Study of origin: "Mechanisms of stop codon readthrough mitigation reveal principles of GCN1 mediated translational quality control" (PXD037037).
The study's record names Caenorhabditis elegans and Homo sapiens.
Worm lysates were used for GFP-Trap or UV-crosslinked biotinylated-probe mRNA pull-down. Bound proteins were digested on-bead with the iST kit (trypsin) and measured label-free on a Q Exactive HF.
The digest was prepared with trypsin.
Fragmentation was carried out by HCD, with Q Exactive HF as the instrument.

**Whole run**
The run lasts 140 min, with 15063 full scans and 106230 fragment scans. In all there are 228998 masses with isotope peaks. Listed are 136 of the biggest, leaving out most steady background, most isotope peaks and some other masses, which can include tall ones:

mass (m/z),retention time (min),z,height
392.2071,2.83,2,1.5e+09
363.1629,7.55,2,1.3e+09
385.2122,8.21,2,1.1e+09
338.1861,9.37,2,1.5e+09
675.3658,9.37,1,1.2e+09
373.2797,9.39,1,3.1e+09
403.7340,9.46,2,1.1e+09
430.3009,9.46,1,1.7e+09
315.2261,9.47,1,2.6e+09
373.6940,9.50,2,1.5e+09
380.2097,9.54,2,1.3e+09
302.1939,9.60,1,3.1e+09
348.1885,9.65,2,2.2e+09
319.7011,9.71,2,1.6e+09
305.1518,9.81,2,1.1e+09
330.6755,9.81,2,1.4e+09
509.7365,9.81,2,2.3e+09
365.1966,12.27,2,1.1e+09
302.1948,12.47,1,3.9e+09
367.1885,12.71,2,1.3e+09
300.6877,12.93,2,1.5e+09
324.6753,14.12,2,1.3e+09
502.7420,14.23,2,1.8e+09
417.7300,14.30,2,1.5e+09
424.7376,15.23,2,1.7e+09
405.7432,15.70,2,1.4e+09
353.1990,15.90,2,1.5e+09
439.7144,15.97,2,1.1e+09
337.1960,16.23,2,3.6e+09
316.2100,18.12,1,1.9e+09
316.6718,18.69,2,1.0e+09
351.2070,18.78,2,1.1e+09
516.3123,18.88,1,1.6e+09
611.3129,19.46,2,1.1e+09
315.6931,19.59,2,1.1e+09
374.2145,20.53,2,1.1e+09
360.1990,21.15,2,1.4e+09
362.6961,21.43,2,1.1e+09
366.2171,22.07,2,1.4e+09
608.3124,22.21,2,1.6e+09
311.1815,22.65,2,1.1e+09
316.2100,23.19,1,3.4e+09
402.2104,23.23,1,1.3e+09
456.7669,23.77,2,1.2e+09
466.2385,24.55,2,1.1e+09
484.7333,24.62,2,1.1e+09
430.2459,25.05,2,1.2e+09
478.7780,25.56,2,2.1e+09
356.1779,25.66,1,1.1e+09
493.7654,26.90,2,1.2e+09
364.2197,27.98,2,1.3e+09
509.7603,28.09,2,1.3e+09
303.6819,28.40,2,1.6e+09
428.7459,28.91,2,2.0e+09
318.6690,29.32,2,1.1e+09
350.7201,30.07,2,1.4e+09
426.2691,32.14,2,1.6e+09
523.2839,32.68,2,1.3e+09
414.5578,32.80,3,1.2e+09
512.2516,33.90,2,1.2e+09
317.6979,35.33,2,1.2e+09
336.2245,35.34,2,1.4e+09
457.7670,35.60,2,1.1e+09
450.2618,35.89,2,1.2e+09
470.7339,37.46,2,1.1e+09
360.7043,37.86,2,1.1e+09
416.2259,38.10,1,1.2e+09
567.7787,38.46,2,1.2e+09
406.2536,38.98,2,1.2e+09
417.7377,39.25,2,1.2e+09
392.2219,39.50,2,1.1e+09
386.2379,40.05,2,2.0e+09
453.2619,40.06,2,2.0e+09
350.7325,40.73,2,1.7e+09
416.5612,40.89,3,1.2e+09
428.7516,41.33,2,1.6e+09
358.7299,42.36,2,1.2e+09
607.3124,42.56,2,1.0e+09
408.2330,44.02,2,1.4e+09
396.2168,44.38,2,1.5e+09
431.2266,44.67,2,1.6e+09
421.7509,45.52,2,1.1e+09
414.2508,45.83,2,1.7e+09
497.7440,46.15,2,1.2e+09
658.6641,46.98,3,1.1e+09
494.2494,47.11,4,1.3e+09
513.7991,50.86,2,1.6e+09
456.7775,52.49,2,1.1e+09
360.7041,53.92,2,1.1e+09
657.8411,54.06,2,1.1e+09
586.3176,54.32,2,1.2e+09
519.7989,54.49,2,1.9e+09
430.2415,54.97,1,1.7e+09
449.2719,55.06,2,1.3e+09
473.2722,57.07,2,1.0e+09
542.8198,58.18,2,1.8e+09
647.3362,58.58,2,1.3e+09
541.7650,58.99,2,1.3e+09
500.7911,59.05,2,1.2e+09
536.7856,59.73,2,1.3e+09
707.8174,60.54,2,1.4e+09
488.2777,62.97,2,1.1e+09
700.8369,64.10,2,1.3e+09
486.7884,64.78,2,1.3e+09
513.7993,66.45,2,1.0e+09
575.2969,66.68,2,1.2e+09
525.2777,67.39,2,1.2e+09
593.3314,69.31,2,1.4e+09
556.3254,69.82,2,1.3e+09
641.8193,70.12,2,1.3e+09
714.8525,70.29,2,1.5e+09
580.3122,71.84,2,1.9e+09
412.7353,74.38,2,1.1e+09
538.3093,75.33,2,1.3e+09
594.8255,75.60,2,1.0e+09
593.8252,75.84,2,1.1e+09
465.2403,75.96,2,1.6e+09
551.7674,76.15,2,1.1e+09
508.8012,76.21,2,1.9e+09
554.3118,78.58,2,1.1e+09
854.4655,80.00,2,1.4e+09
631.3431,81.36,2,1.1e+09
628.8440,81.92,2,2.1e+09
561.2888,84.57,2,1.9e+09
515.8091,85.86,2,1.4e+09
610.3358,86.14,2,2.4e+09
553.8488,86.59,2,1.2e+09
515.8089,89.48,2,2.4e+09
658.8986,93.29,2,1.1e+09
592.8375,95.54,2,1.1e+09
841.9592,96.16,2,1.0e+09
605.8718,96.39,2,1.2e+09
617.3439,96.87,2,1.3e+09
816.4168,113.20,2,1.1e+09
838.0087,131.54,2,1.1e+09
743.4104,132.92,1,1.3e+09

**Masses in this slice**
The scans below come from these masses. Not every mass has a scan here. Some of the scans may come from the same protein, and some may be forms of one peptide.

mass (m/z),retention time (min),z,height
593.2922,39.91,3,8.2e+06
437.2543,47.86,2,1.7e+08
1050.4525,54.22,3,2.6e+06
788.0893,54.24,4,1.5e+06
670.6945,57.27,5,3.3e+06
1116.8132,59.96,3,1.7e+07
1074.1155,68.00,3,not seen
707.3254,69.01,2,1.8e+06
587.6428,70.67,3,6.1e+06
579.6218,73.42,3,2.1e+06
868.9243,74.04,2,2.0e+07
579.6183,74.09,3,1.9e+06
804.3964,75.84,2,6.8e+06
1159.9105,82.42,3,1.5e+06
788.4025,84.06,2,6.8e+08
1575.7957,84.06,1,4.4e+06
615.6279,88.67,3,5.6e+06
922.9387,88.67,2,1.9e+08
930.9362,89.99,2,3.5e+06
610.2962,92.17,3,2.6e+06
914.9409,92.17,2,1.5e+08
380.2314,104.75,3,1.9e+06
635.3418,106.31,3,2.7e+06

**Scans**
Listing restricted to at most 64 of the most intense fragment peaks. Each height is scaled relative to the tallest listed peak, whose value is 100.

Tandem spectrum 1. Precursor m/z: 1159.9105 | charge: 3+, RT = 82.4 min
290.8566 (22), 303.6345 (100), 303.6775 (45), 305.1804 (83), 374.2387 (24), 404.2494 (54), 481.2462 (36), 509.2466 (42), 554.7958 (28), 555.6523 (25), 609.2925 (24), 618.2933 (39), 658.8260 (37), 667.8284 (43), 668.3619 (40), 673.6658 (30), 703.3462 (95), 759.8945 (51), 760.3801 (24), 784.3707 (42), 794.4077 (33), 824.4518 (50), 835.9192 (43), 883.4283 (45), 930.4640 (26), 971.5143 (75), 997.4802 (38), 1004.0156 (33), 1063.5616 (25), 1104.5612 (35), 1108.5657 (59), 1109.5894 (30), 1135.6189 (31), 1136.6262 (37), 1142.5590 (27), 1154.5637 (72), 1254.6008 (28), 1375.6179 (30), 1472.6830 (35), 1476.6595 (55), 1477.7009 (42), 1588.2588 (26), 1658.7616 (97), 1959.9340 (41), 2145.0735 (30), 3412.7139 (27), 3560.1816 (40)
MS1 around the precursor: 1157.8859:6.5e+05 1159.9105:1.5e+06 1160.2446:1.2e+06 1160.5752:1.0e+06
Top hit: GLSNHFQVNHTVALSTIGESNYHFGVTYVGTK 90%
Protein: Mitochondrial import receptor subunit TOM40 homolog (TOMM40, O96008, Homo sapiens)
Annotation:
y3 305.1804
y4 404.2494
a5 481.2462
b5 509.2466
y10(2+) 554.7958
b11-H2O(2+) 609.2925
b11(2+) 618.2933
b12-H2O(2+) 658.8260
b12(2+) 667.8284
y6 668.3619
b13(2+) 703.3462
b14(2+) 759.8945
b7 784.3707
b15-H2O(2+) 794.4077
y8 824.4518
b8 883.4283
b18-NH3(2+) 930.4640
y9 971.5143
b9 997.4802
y10 1108.5657
y11-NH3 1254.6008
y13 1472.6830
y15 1658.7616
y18 1959.9340

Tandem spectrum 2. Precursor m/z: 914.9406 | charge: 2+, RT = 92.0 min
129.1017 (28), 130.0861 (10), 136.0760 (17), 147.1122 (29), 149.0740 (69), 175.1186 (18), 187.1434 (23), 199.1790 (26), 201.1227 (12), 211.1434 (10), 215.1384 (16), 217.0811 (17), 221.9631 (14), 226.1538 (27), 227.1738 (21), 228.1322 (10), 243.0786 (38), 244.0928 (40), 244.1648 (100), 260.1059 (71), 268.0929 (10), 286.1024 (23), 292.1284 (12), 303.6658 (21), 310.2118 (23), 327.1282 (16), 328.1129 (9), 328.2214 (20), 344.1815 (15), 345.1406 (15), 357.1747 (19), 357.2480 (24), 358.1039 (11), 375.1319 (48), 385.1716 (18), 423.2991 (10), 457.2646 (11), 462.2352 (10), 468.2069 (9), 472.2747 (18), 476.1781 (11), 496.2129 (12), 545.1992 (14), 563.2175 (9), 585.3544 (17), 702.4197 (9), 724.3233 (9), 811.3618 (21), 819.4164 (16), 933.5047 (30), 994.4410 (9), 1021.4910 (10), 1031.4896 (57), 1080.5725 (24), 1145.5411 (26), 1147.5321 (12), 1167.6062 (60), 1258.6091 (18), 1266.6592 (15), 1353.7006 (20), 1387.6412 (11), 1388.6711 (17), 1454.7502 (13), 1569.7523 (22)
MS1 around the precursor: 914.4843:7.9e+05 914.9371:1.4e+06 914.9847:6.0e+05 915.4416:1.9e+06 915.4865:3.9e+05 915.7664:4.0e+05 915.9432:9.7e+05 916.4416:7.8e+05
Top hit: MQDTSVSFGYQLDLPK 99%
Protein: Mitochondrial import receptor subunit TOM40 homolog (TOMM40, O96008, Homo sapiens)
Annotation:
y1-H2O 129.1017
y1-NH3 130.0861
immonium Y 136.0760
y1 147.1122
internal-LP 211.1434
internal-DT 217.0811
y2-H2O 226.1538
b2-NH3 243.0786
internal-QD 244.0928
y2 244.1648
b2 260.1059
internal-YQ 292.1284
internal-QDT-H2O 327.1282
internal-QDT 345.1406
internal-QLD 357.1747
y3 357.2480
b3-NH3 358.1039
b3 375.1319
internal-GYQL 462.2352
y4 472.2747
b4 476.1781
b5-H2O 545.1992
b5 563.2175
y5 585.3544
y8 933.5047
y9 1080.5725
y10 1167.6062
y11 1266.6592
y12 1353.7006
y13 1454.7502
y14 1569.7523

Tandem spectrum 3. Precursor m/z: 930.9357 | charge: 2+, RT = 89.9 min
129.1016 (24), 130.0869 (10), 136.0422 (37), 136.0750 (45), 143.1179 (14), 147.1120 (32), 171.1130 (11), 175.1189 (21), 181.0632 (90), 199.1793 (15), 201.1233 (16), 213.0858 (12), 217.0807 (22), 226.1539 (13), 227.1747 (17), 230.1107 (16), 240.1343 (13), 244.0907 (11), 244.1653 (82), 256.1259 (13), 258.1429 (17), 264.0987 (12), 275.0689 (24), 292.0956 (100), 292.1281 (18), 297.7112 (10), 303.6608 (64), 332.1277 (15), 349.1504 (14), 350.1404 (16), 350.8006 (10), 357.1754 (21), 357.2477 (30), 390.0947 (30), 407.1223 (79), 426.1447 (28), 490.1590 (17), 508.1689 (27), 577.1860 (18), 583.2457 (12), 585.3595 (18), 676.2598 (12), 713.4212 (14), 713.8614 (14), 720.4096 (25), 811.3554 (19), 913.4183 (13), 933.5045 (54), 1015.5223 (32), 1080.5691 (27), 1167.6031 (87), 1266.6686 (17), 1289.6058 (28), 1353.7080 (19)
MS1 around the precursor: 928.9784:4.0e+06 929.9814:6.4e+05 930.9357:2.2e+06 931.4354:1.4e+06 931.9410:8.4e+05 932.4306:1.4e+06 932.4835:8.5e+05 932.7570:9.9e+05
Compared with scan 2, the neutral mass is about 31.99 Da heavier. The peaks in common include scan 2's y2, y3, y5, y8, y9, y10, y11 and y12. Shifted by that mass: that scan's b2 to 292.0956, b3 to 407.1223, b4 to 508.1689.
Top hit: M(diox)QDTSVSFGYQLDLPK 85%; alternatively none of these 15%
Protein: Mitochondrial import receptor subunit TOM40 homolog (TOMM40, O96008, Homo sapiens)
Annotation:
y1-H2O 129.1016
y1-NH3 130.0869
a1 136.0422
immonium Y 136.0750
y1 147.1120
internal-DT 217.0807
y2-H2O 226.1539
internal-QD 244.0907
y2 244.1653
a2 264.0987
b2-NH3 275.0689
b2 292.0956
internal-YQ 292.1281
internal-GYQ 349.1504
internal-QLD 357.1754
y3 357.2477
b3-NH3 390.0947
b3 407.1223
b4-H2O 490.1590
b4 508.1689
b5-H2O 577.1860
y5 585.3595
b6-H2O 676.2598
y6 713.4212
y8 933.5045
y9 1080.5691
y10 1167.6031
y11 1266.6686
y12 1353.7080

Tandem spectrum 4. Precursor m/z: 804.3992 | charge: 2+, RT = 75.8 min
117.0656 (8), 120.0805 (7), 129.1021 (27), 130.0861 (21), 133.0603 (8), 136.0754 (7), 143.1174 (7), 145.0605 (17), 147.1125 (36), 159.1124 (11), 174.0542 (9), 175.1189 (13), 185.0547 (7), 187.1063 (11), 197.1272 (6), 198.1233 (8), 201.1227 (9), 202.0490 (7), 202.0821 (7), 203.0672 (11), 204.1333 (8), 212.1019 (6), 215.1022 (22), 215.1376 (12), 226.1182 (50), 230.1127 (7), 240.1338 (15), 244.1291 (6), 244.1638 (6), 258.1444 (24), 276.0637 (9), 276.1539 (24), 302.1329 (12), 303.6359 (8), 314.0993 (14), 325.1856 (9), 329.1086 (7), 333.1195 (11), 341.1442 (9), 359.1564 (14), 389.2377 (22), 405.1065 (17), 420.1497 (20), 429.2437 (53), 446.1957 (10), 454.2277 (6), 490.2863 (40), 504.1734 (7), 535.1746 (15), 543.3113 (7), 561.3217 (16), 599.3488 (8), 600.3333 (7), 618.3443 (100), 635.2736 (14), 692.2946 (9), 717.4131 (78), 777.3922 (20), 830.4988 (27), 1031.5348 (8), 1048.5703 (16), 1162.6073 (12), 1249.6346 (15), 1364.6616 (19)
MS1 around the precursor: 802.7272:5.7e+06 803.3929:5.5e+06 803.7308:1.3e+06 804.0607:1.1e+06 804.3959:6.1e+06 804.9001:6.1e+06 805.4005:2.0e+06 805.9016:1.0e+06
Top hit: GSVDSNW(diox)IVGATLEK 90%
Protein: Mitochondrial import receptor subunit TOM40 homolog (TOMM40, O96008, Homo sapiens)
Annotation:
a2 117.0656
y1-H2O 129.1021
y1-NH3 130.0861
b2 145.0605
y1 147.1125
internal-SV-CO 159.1124
internal-DS-H2O 185.0547
internal-SV 187.1063
internal-TL-H2O 197.1272
internal-SN 202.0821
internal-DS 203.0672
internal-GAT-H2O 212.1019
internal-VD 215.1022
internal-TL 215.1376
b3-H2O 226.1182
internal-GAT 230.1127
b3 244.1291
y2-H2O 258.1444
y2 276.1539
internal-SVD 302.1329
internal-NW(diox) 333.1195
b4-H2O 341.1442
b4 359.1564
y3 389.2377
internal-SNW(diox) 420.1497
y4 490.2863
internal-DSNW(diox) 535.1746
y5-H2O 543.3113
y5 561.3217
y6-H2O 600.3333
y6 618.3443
y7 717.4131
y8 830.4988
y9-NH3 1031.5348
y9 1048.5703
y10 1162.6073
y11 1249.6346
y12 1364.6616

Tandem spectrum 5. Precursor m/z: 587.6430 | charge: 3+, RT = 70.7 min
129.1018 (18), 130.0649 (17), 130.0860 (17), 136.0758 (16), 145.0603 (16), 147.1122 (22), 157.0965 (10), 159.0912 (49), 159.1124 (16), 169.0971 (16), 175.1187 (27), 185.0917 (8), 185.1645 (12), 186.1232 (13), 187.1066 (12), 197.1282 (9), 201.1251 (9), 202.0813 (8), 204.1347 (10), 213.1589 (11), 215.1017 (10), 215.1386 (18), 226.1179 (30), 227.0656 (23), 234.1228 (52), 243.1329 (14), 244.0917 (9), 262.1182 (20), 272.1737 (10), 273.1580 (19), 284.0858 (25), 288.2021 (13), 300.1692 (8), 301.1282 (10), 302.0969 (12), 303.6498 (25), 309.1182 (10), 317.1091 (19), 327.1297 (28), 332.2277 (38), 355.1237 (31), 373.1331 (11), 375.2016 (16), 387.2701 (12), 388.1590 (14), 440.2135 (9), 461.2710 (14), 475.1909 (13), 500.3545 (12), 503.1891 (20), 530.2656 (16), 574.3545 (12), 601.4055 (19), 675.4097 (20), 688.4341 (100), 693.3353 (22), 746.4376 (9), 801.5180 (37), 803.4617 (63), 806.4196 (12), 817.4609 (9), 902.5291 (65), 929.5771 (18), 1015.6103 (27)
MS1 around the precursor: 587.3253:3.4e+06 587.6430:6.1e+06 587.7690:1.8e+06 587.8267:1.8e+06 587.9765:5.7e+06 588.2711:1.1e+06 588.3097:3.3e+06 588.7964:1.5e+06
Top hit: GSVDSNWIVGATLEK(cam)K 70%; alternatively GSVDSNWIVGATLEKK(cam) 5%; alternatively none of these 25%
Positional isomers that this scan does not fully resolve.
Protein: Mitochondrial import receptor subunit TOM40 homolog (TOMM40, O96008, Homo sapiens), if the peptide is right
Annotation (first sequence):
y1-H2O 129.1018
y1-NH3 130.0860
b2 145.0603
y1 147.1122
immonium W 159.0912
b3-H2O 226.1179
internal-DSN 317.1091
y2 332.2277
internal-SNW 388.1590
y3 461.2710
internal-DSNW 503.1891
y4 574.3545
y6 746.4376
y7 803.4617
y8 902.5291
y9 1015.6103

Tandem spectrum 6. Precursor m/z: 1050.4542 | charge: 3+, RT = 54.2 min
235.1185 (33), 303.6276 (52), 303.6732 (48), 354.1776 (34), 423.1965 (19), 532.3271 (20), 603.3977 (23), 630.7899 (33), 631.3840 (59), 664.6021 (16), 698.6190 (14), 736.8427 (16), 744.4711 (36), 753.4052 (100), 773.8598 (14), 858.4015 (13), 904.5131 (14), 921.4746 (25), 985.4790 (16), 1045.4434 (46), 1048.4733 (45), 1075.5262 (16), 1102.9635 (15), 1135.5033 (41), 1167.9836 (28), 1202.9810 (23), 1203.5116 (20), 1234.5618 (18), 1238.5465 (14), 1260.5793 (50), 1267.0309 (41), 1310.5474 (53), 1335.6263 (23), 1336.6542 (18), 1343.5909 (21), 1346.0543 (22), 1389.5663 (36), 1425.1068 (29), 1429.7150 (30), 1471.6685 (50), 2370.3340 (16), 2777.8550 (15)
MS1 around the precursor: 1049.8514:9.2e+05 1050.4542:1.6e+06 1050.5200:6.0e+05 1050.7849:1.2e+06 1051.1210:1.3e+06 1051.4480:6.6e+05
Top hit: GAATASASGAAEDGAC(cam)GC(cam)LPNPGTFEEC(cam)HRK 90%
Protein: Mitochondrial import receptor subunit TOM40 homolog (TOMM40, O96008, Homo sapiens)
Annotation:
b5-H2O 354.1776
y10(2+) 630.7899
y6 858.4015
y18(2+) 1045.4434
y19(2+) 1102.9635
y22(2+) 1238.5465
y10 1260.5793
y23(2+) 1267.0309
y24(2+) 1310.5474
y25(2+) 1346.0543
y26(2+) 1389.5663
y27(2+) 1425.1068
y12 1471.6685

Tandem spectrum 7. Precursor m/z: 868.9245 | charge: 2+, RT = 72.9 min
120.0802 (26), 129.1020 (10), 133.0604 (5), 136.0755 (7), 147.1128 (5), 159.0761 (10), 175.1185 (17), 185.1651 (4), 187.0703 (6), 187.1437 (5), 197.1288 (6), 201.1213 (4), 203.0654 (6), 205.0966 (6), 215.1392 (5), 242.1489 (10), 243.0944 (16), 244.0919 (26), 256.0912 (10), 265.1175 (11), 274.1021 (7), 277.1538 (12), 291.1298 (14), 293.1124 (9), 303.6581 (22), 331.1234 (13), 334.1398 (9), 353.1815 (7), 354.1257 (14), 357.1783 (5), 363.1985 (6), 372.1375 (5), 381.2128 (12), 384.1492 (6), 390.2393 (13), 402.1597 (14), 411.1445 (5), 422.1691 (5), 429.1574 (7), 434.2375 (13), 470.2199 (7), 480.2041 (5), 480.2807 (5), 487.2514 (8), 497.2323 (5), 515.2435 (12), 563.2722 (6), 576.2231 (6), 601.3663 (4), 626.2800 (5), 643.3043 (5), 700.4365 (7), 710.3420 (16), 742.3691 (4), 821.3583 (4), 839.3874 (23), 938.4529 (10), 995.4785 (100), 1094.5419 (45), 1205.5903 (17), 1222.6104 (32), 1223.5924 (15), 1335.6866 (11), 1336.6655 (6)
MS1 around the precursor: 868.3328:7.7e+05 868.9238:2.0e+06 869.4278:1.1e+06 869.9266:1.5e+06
Top hit: ASDQLQVGVEFEASTR 99%
Protein: Mitochondrial import receptor subunit TOM40 homolog (TOMM40, O96008, Homo sapiens)
Annotation:
immonium F 120.0802
b2 159.0761
y1 175.1185
internal-SD 203.0654
internal-QL 242.1489
internal-DQ 244.0919
b3-H2O 256.0912
b3 274.1021
internal-SDQ 331.1234
internal-DQL 357.1783
y3 363.1985
b4-H2O 384.1492
b4 402.1597
y4 434.2375
a5 487.2514
b5-H2O 497.2323
b5 515.2435
y5 563.2722
b6-NH3 626.2800
b6 643.3043
y6 710.3420
b7 742.3691
y7 839.3874
y8 938.4529
y9 995.4785
y10 1094.5419
y11-NH3 1205.5903
y11 1222.6104
y12 1335.6866

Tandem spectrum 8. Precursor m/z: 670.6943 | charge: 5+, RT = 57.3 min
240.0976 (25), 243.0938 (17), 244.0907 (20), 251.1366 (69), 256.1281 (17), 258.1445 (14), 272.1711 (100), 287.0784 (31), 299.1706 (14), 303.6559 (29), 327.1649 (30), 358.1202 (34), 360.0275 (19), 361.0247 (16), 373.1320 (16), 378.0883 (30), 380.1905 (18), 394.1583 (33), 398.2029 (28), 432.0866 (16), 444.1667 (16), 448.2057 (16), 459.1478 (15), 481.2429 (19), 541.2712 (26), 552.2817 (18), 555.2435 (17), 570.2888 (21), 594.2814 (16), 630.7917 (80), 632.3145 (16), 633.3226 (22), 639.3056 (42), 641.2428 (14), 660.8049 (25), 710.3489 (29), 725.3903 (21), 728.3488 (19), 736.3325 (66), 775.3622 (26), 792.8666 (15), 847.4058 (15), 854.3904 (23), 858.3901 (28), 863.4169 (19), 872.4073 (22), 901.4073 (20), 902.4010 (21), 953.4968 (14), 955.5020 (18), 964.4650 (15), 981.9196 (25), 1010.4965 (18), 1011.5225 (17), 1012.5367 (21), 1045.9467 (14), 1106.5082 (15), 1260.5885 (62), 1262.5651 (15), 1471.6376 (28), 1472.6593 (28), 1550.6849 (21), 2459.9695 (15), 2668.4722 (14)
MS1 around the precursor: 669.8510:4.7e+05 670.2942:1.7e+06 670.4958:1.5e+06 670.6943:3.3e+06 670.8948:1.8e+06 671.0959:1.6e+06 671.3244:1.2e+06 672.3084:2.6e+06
Top hit: TPGAATASASGAAEDGAC(cam)GC(cam)LPNPGTFEEC(cam)HRK picked at isotope +2 75%; alternatively TPGAATASASGAAEDGAC(cam)GC(cam)LPN(deam)PGTFEEC(cam)HRK picked at isotope +1 15%
Either deamidation, or the instrument picked a heavier isotope.
Protein: Mitochondrial import receptor subunit TOM40 homolog (TOMM40, O96008, Homo sapiens)
Annotation (first sequence):
internal-DGA 244.0907
b3 256.1281
a4 299.1706
b4 327.1649
internal-AEDG 373.1320
internal-C(cam)GC(cam) 378.0883
b5-H2O 380.1905
b5 398.2029
b6-H2O 481.2429
b7-H2O 552.2817
b7 570.2888
y10(2+) 630.7917
b8-H2O 639.3056
b9-H2O 710.3489
b9 728.3488
y12(2+) 736.3325
b11-H2O 854.3904
y6 858.3901
b11 872.4073
y15(2+) 901.4073
y8 1106.5082
y10 1260.5885

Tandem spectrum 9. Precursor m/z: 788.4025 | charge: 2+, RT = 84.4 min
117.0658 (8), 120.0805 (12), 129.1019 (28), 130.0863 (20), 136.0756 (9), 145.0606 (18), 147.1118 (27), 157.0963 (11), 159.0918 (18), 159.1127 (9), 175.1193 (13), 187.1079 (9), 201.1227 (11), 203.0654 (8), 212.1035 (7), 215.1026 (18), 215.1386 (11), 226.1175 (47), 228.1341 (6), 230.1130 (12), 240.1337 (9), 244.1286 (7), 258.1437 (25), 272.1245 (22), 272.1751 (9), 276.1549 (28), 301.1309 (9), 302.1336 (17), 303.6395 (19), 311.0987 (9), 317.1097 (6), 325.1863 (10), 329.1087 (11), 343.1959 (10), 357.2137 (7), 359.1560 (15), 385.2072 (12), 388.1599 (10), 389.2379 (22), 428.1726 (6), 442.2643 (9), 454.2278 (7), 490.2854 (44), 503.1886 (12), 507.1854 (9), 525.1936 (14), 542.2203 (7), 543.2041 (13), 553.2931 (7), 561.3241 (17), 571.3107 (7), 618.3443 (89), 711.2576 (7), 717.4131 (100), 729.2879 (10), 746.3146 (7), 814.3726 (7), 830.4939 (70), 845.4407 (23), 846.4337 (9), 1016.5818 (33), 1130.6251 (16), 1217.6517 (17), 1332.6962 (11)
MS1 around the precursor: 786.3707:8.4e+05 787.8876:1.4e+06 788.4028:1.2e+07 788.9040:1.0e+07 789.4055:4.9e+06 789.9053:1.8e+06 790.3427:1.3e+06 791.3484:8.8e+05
Compared with scan 4, the neutral mass is about 31.99 Da lighter. Shared peaks include that scan's y1, y2, y3, y4, y5, y6, y7 and y8. Moved by the same mass: that scan's y9 to 1016.5818, y10 to 1130.6251, y11 to 1217.6517.
Top hit: GSVDSNWIVGATLEK 99%
Protein: Mitochondrial import receptor subunit TOM40 homolog (TOMM40, O96008, Homo sapiens)
Annotation:
a2 117.0658
y1-H2O 129.1019
y1-NH3 130.0863
b2 145.0606
y1 147.1118
internal-VG 157.0963
immonium W 159.0918
internal-SV-CO 159.1127
internal-SV 187.1079
internal-DS 203.0654
internal-GAT-H2O 212.1035
internal-VD 215.1026
internal-TL 215.1386
b3-H2O 226.1175
internal-VGA 228.1341
internal-GAT 230.1130
b3 244.1286
y2-H2O 258.1437
y2 276.1549
internal-NW 301.1309
internal-SVD 302.1336
internal-DSN 317.1097
internal-GATL 343.1959
b4 359.1560
internal-SNW 388.1599
y3 389.2379
b5-H2O 428.1726
y4 490.2854
internal-DSNW 503.1886
b6-H2O 542.2203
b6-NH3 543.2041
y5 561.3241
y6 618.3443
y7 717.4131
b7-NH3 729.2879
b7 746.3146
y8 830.4939
y9 1016.5818
y10 1130.6251
y11 1217.6517

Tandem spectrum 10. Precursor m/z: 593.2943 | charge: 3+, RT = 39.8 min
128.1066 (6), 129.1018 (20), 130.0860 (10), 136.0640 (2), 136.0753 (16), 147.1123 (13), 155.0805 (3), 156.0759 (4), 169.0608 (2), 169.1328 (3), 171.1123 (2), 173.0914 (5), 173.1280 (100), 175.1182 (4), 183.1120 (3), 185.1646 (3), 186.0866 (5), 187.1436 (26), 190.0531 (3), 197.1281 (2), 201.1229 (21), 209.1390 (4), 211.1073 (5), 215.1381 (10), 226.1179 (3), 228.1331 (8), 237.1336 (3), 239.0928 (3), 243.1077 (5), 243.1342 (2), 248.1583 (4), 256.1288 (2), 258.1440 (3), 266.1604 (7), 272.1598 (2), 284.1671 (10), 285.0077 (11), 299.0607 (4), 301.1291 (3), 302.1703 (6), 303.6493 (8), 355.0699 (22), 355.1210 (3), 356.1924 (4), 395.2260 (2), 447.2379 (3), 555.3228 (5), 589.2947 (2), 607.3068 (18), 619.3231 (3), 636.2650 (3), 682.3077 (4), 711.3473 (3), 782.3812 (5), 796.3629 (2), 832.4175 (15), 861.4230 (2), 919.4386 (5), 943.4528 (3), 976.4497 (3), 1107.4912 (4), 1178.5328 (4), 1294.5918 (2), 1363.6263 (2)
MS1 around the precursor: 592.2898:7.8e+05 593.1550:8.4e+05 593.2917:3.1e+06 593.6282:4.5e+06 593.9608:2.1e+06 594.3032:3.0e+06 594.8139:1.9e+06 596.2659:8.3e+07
Top hit: TVTLGQAGMHATYYHK 99%
Protein: Mitochondrial import receptor subunit TOM40 homolog (TOMM40, O96008, Homo sapiens)
Annotation:
y1-H2O 129.1018
y1-NH3 130.0860
immonium Y 136.0753
y1 147.1123
internal-AT-H2O 155.0805
internal-LG 171.1123
internal-AT 173.0914
a2 173.1280
b2-H2O 183.1120
internal-GQ 186.0866
internal-TL-CO 187.1436
internal-TL-H2O 197.1281
b2 201.1229
internal-TL 215.1381
y2-H2O 266.1604
internal-TLG 272.1598
y2 284.1671
internal-YH 301.1291
b3 302.1703
y3 447.2379
y12(2+) 682.3077
y5 711.3473
y6 782.3812
y7 919.4386
y9 1107.4912
y10 1178.5328
y12 1363.6263

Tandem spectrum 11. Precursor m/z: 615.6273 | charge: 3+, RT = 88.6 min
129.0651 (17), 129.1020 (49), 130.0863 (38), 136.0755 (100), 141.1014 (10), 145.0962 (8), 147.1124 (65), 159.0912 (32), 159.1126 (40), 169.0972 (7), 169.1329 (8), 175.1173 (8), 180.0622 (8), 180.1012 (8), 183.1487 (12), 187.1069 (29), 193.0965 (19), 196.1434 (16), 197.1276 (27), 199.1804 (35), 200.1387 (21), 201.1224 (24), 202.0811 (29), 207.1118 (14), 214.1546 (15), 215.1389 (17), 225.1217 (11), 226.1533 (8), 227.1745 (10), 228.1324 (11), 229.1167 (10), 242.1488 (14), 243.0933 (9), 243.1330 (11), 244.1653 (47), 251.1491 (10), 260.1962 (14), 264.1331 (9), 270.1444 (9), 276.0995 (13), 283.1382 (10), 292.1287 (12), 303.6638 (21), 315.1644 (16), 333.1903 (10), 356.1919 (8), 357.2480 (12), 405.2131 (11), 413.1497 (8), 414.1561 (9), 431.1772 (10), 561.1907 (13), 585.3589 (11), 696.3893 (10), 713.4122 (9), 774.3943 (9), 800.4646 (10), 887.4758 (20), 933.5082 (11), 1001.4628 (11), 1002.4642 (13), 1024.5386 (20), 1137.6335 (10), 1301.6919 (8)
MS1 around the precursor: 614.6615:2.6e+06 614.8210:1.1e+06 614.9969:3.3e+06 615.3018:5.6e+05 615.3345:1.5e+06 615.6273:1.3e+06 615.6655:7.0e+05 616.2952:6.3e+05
Compared with scan 2, the neutral mass is about 15.99 Da heavier. Shared peaks include scan 2's y1, y2, y3, y5 and y8. Moved by the same mass: scan 2's b2 to 276.0995.
Top hit: M(ox)QDTSVSFGYQLDLPK 90%
Protein: Mitochondrial import receptor subunit TOM40 homolog (TOMM40, O96008, Homo sapiens)
Annotation:
y1-H2O 129.1020
y1-NH3 130.0863
immonium Y 136.0755
y1 147.1124
y2-H2O 226.1533
y2 244.1653
b2 276.0995
internal-SFG 292.1287
y3 357.2480
internal-YQL 405.2131
b5-H2O 561.1907
y5 585.3589
y6-NH3 696.3893
y6 713.4122
y8 933.5082

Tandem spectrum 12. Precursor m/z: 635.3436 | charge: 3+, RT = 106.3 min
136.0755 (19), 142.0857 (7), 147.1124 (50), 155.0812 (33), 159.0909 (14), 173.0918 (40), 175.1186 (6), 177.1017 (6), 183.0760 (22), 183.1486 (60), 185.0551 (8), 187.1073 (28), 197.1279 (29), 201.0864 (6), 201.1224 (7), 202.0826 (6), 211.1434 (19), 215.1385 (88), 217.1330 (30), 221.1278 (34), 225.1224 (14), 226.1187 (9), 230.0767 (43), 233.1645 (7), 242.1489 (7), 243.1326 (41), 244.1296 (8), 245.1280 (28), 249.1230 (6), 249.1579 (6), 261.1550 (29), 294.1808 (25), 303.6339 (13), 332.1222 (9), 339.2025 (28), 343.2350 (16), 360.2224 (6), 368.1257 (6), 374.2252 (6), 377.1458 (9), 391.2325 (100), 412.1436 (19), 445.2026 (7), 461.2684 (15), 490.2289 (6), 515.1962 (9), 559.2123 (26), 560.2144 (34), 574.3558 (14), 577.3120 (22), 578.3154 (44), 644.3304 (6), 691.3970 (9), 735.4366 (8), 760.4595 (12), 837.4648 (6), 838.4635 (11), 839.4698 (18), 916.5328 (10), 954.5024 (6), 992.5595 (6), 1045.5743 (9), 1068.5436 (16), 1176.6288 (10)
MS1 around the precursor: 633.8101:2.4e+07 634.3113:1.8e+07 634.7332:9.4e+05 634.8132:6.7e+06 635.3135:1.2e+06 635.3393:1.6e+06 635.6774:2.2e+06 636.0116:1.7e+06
Top hit: ELFPIQMEGVK(cm)LTVNK 75%; alternatively none of these 25%
Protein: Mitochondrial import receptor subunit TOM40 homolog (TOMM40, O96008, Homo sapiens), if the peptide is right
Annotation:
y1 147.1124
a2 215.1385
b2-H2O 225.1224
b2 243.1326
y2-NH3 244.1296
y2 261.1550
internal-PIQ 339.2025
y3 360.2224
y4 461.2684
y5 574.3558
y11-NH3(2+) 644.3304
y6 760.4595
y8 916.5328
y9 1045.5743
y10 1176.6288

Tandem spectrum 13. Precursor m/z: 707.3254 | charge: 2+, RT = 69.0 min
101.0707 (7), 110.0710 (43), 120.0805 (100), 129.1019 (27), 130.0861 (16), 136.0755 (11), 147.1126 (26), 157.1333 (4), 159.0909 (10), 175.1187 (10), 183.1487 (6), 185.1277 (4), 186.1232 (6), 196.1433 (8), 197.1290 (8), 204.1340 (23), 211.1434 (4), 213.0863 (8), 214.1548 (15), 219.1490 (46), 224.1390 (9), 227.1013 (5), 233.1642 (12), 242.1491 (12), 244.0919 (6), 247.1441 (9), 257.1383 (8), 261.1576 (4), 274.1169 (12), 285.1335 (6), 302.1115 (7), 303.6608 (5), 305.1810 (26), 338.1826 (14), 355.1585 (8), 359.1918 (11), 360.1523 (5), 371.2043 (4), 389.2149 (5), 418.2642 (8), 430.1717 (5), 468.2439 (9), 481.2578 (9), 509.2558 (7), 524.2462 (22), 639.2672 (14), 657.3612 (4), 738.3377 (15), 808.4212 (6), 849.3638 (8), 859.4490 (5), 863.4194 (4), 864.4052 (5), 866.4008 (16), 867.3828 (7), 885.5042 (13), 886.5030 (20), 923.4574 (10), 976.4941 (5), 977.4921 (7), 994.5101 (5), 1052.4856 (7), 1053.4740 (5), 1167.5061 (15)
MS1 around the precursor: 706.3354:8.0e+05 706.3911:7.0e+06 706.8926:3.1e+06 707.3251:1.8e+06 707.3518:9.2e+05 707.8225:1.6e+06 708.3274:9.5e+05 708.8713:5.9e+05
Top hit: FVN(deam)WQVDGEYR 95%
Protein: Mitochondrial import receptor subunit TOM40 homolog (TOMM40, O96008, Homo sapiens)
Annotation:
immonium Q 101.0707
immonium F 120.0805
immonium Y 136.0755
immonium W 159.0909
y1 175.1187
a2 219.1490
b2 247.1441
y2 338.1826
internal-N(deam)WQ 430.1717
y4 524.2462
y5 639.2672
y6 738.3377
y7 866.4008
y8 1052.4856
y9 1167.5061

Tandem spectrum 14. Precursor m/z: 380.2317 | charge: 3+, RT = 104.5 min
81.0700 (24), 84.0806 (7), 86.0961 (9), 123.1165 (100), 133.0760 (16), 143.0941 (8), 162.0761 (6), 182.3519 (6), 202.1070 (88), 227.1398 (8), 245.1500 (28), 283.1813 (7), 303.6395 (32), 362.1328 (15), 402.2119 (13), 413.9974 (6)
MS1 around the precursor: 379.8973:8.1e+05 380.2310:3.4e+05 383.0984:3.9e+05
Top hit: LEPIISKNPK 60%; alternatively none of these 40%
Protein: Aldehyde oxidase (AOX1, Q06278, Homo sapiens), if the peptide is right
Annotation:
immonium K-NH3 84.0806
immonium L/I 86.0961
y2-NH3 227.1398

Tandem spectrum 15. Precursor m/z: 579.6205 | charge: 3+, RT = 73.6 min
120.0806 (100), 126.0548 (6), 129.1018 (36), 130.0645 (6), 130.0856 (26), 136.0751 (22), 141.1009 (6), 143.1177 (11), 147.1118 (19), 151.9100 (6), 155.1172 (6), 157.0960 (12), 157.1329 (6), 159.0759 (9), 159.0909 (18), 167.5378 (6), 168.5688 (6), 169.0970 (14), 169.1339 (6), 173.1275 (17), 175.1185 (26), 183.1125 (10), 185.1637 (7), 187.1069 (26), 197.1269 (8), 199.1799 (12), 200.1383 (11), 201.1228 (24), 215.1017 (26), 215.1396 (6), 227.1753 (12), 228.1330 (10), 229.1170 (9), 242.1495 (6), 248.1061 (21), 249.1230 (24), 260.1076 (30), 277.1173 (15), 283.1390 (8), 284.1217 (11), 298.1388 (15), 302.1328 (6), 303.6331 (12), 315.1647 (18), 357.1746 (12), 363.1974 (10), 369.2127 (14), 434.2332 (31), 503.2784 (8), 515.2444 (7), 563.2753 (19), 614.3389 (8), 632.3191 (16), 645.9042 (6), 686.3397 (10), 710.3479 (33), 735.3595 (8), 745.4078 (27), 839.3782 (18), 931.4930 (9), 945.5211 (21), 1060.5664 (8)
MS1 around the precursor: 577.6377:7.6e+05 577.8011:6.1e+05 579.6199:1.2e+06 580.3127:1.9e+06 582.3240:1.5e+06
The same neutral mass as scan 7, at another charge. Recurring here: that scan's b2, b5, y1, y3, y4, y5 and y6.
Top hit: ASDQLQVGVEFEASTR 99%
Protein: Mitochondrial import receptor subunit TOM40 homolog (TOMM40, O96008, Homo sapiens)
Annotation:
immonium F 120.0806
b2 159.0759
y1 175.1185
internal-DQL 357.1746
y3 363.1974
y4 434.2332
b5 515.2444
y5 563.2753
y6 710.3479

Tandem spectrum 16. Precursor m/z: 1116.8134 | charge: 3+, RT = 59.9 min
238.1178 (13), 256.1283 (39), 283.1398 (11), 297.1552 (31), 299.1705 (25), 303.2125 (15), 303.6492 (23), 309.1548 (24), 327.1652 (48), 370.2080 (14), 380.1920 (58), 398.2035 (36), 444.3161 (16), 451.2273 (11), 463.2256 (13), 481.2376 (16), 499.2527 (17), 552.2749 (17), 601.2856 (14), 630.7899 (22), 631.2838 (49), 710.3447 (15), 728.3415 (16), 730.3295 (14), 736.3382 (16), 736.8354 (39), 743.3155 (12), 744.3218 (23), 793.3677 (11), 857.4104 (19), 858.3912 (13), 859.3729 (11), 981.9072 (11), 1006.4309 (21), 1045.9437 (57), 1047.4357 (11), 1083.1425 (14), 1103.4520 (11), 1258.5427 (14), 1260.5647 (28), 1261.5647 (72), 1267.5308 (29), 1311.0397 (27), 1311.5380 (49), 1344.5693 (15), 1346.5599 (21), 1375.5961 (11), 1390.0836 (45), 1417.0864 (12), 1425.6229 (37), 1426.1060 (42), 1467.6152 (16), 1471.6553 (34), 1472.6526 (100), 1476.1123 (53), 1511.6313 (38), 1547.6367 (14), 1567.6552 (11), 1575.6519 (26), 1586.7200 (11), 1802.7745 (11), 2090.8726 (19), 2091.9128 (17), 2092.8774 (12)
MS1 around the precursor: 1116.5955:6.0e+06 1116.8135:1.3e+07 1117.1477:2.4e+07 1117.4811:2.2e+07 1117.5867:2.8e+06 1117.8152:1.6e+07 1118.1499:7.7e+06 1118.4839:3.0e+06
Top hit: TPGAATASASGAAEDGAC(cam)GC(cam)LPNPGTFEEC(cam)HR(cit)K 65%; alternatively none of these 35%
Protein: Mitochondrial import receptor subunit TOM40 homolog (TOMM40, O96008, Homo sapiens), if the peptide is right
Annotation:
b3-H2O 238.1178
b3 256.1283
internal-PGAA 297.1552
a4 299.1705
b4-H2O 309.1548
b4 327.1652
a5 370.2080
b5-H2O 380.1920
b5 398.2035
b6-H2O 481.2376
b6 499.2527
b7-H2O 552.2749
y4 601.2856
y10(2+) 631.2838
b9-H2O 710.3447
y5 730.3295
y12(2+) 736.8354
y13(2+) 793.3677
y6 859.3729
y16(2+) 981.9072
y7 1006.4309
y18(2+) 1045.9437
y19(2+) 1103.4520
b15 1258.5427
y10 1261.5647
y23(2+) 1267.5308
y24(2+) 1311.0397
y24(2+) isotope 1311.5380
y25(2+) 1346.5599
y11 1375.5961
y26(2+) 1390.0836
y27-NH3(2+) 1417.0864
y27(2+) 1425.6229
y28-NH3(2+) 1467.6152
y12 1472.6526
y28(2+) 1476.1123
y29(2+) 1511.6313
y31(2+) 1575.6519
y15 1802.7745
y18 2090.8726

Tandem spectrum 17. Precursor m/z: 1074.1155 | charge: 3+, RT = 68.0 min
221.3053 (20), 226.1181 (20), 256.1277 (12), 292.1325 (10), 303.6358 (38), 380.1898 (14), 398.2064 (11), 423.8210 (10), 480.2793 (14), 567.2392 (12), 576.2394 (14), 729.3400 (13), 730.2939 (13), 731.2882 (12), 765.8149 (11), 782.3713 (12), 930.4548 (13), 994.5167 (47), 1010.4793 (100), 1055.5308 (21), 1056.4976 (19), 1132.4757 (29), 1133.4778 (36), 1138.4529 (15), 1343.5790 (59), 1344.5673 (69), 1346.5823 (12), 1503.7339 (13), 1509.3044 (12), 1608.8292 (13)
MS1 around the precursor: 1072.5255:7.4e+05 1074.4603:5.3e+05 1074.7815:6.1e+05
Top hit: TPGAATASASGAAEDGAC(cam)GC(cam)LPNPGTFEEC(cam)HR(cit) 15%; alternatively TPGAATASASGAAEDGAC(cam)GC(cam)LPN(deam)PGTFEEC(cam)HR 15%; alternatively none of these 70%
Positional isomers that this scan does not fully resolve.
Protein: Mitochondrial import receptor subunit TOM40 homolog (TOMM40, O96008, Homo sapiens), if the peptide is right
Annotation (first sequence):
internal-PGA 226.1181
b3 256.1277
b5-H2O 380.1898
b5 398.2064
y9(2+) 567.2392
y12(2+) 729.3400
y5 731.2882
y9 1133.4778
y11 1344.5673

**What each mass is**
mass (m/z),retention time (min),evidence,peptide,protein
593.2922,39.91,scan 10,TVTLGQAGMHATYYHK,TOMM40
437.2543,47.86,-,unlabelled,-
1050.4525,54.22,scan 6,GAATASASGAAEDGAC(cam)GC(cam)LPNPGTFEEC(cam)HRK,TOMM40
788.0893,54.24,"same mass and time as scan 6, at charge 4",GAATASASGAAEDGAC(cam)GC(cam)LPNPGTFEEC(cam)HRK,TOMM40
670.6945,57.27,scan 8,TPGAATASASGAAEDGAC(cam)GC(cam)LPNPGTFEEC(cam)HRK picked at isotope +2 (uncertain),TOMM40
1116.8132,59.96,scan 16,TPGAATASASGAAEDGAC(cam)GC(cam)LPNPGTFEEC(cam)HR(cit)K (uncertain),"TOMM40, if the peptide is right"
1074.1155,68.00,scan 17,TPGAATASASGAAEDGAC(cam)GC(cam)LPNPGTFEEC(cam)HR(cit) (only a guess),"TOMM40, if the peptide is right"
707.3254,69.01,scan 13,FVN(deam)WQVDGEYR,TOMM40
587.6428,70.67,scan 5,GSVDSNWIVGATLEK(cam)K (uncertain),"TOMM40, if the peptide is right"
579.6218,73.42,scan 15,ASDQLQVGVEFEASTR,TOMM40
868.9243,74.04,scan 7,ASDQLQVGVEFEASTR,TOMM40
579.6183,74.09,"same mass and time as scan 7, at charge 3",ASDQLQVGVEFEASTR,TOMM40
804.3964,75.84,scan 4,GSVDSNW(diox)IVGATLEK,TOMM40
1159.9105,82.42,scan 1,GLSNHFQVNHTVALSTIGESNYHFGVTYVGTK,TOMM40
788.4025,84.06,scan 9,GSVDSNWIVGATLEK,TOMM40
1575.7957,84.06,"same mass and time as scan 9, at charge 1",GSVDSNWIVGATLEK,TOMM40
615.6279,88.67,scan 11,M(ox)QDTSVSFGYQLDLPK,TOMM40
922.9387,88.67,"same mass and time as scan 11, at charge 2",M(ox)QDTSVSFGYQLDLPK,TOMM40
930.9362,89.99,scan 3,M(diox)QDTSVSFGYQLDLPK,TOMM40
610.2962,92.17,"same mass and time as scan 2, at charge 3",MQDTSVSFGYQLDLPK,TOMM40
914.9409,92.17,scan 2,MQDTSVSFGYQLDLPK,TOMM40
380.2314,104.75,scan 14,LEPIISKNPK (uncertain),"AOX1, if the peptide is right"
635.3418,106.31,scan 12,ELFPIQMEGVK(cm)LTVNK (uncertain),"TOMM40, if the peptide is right"

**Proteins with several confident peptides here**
- Scans 1, 2, 3, 4, 6, 7, 8, 9, 10, 11, 13 and 15: 8 peptides of Mitochondrial import receptor subunit TOM40 homolog (TOMM40, O96008, Homo sapiens). These scans cover residues 57-89, 108-139, 185-195, 262-309 and 316-330 of its 361 residues. Scans 5, 12, 16 and 17 may belong here too.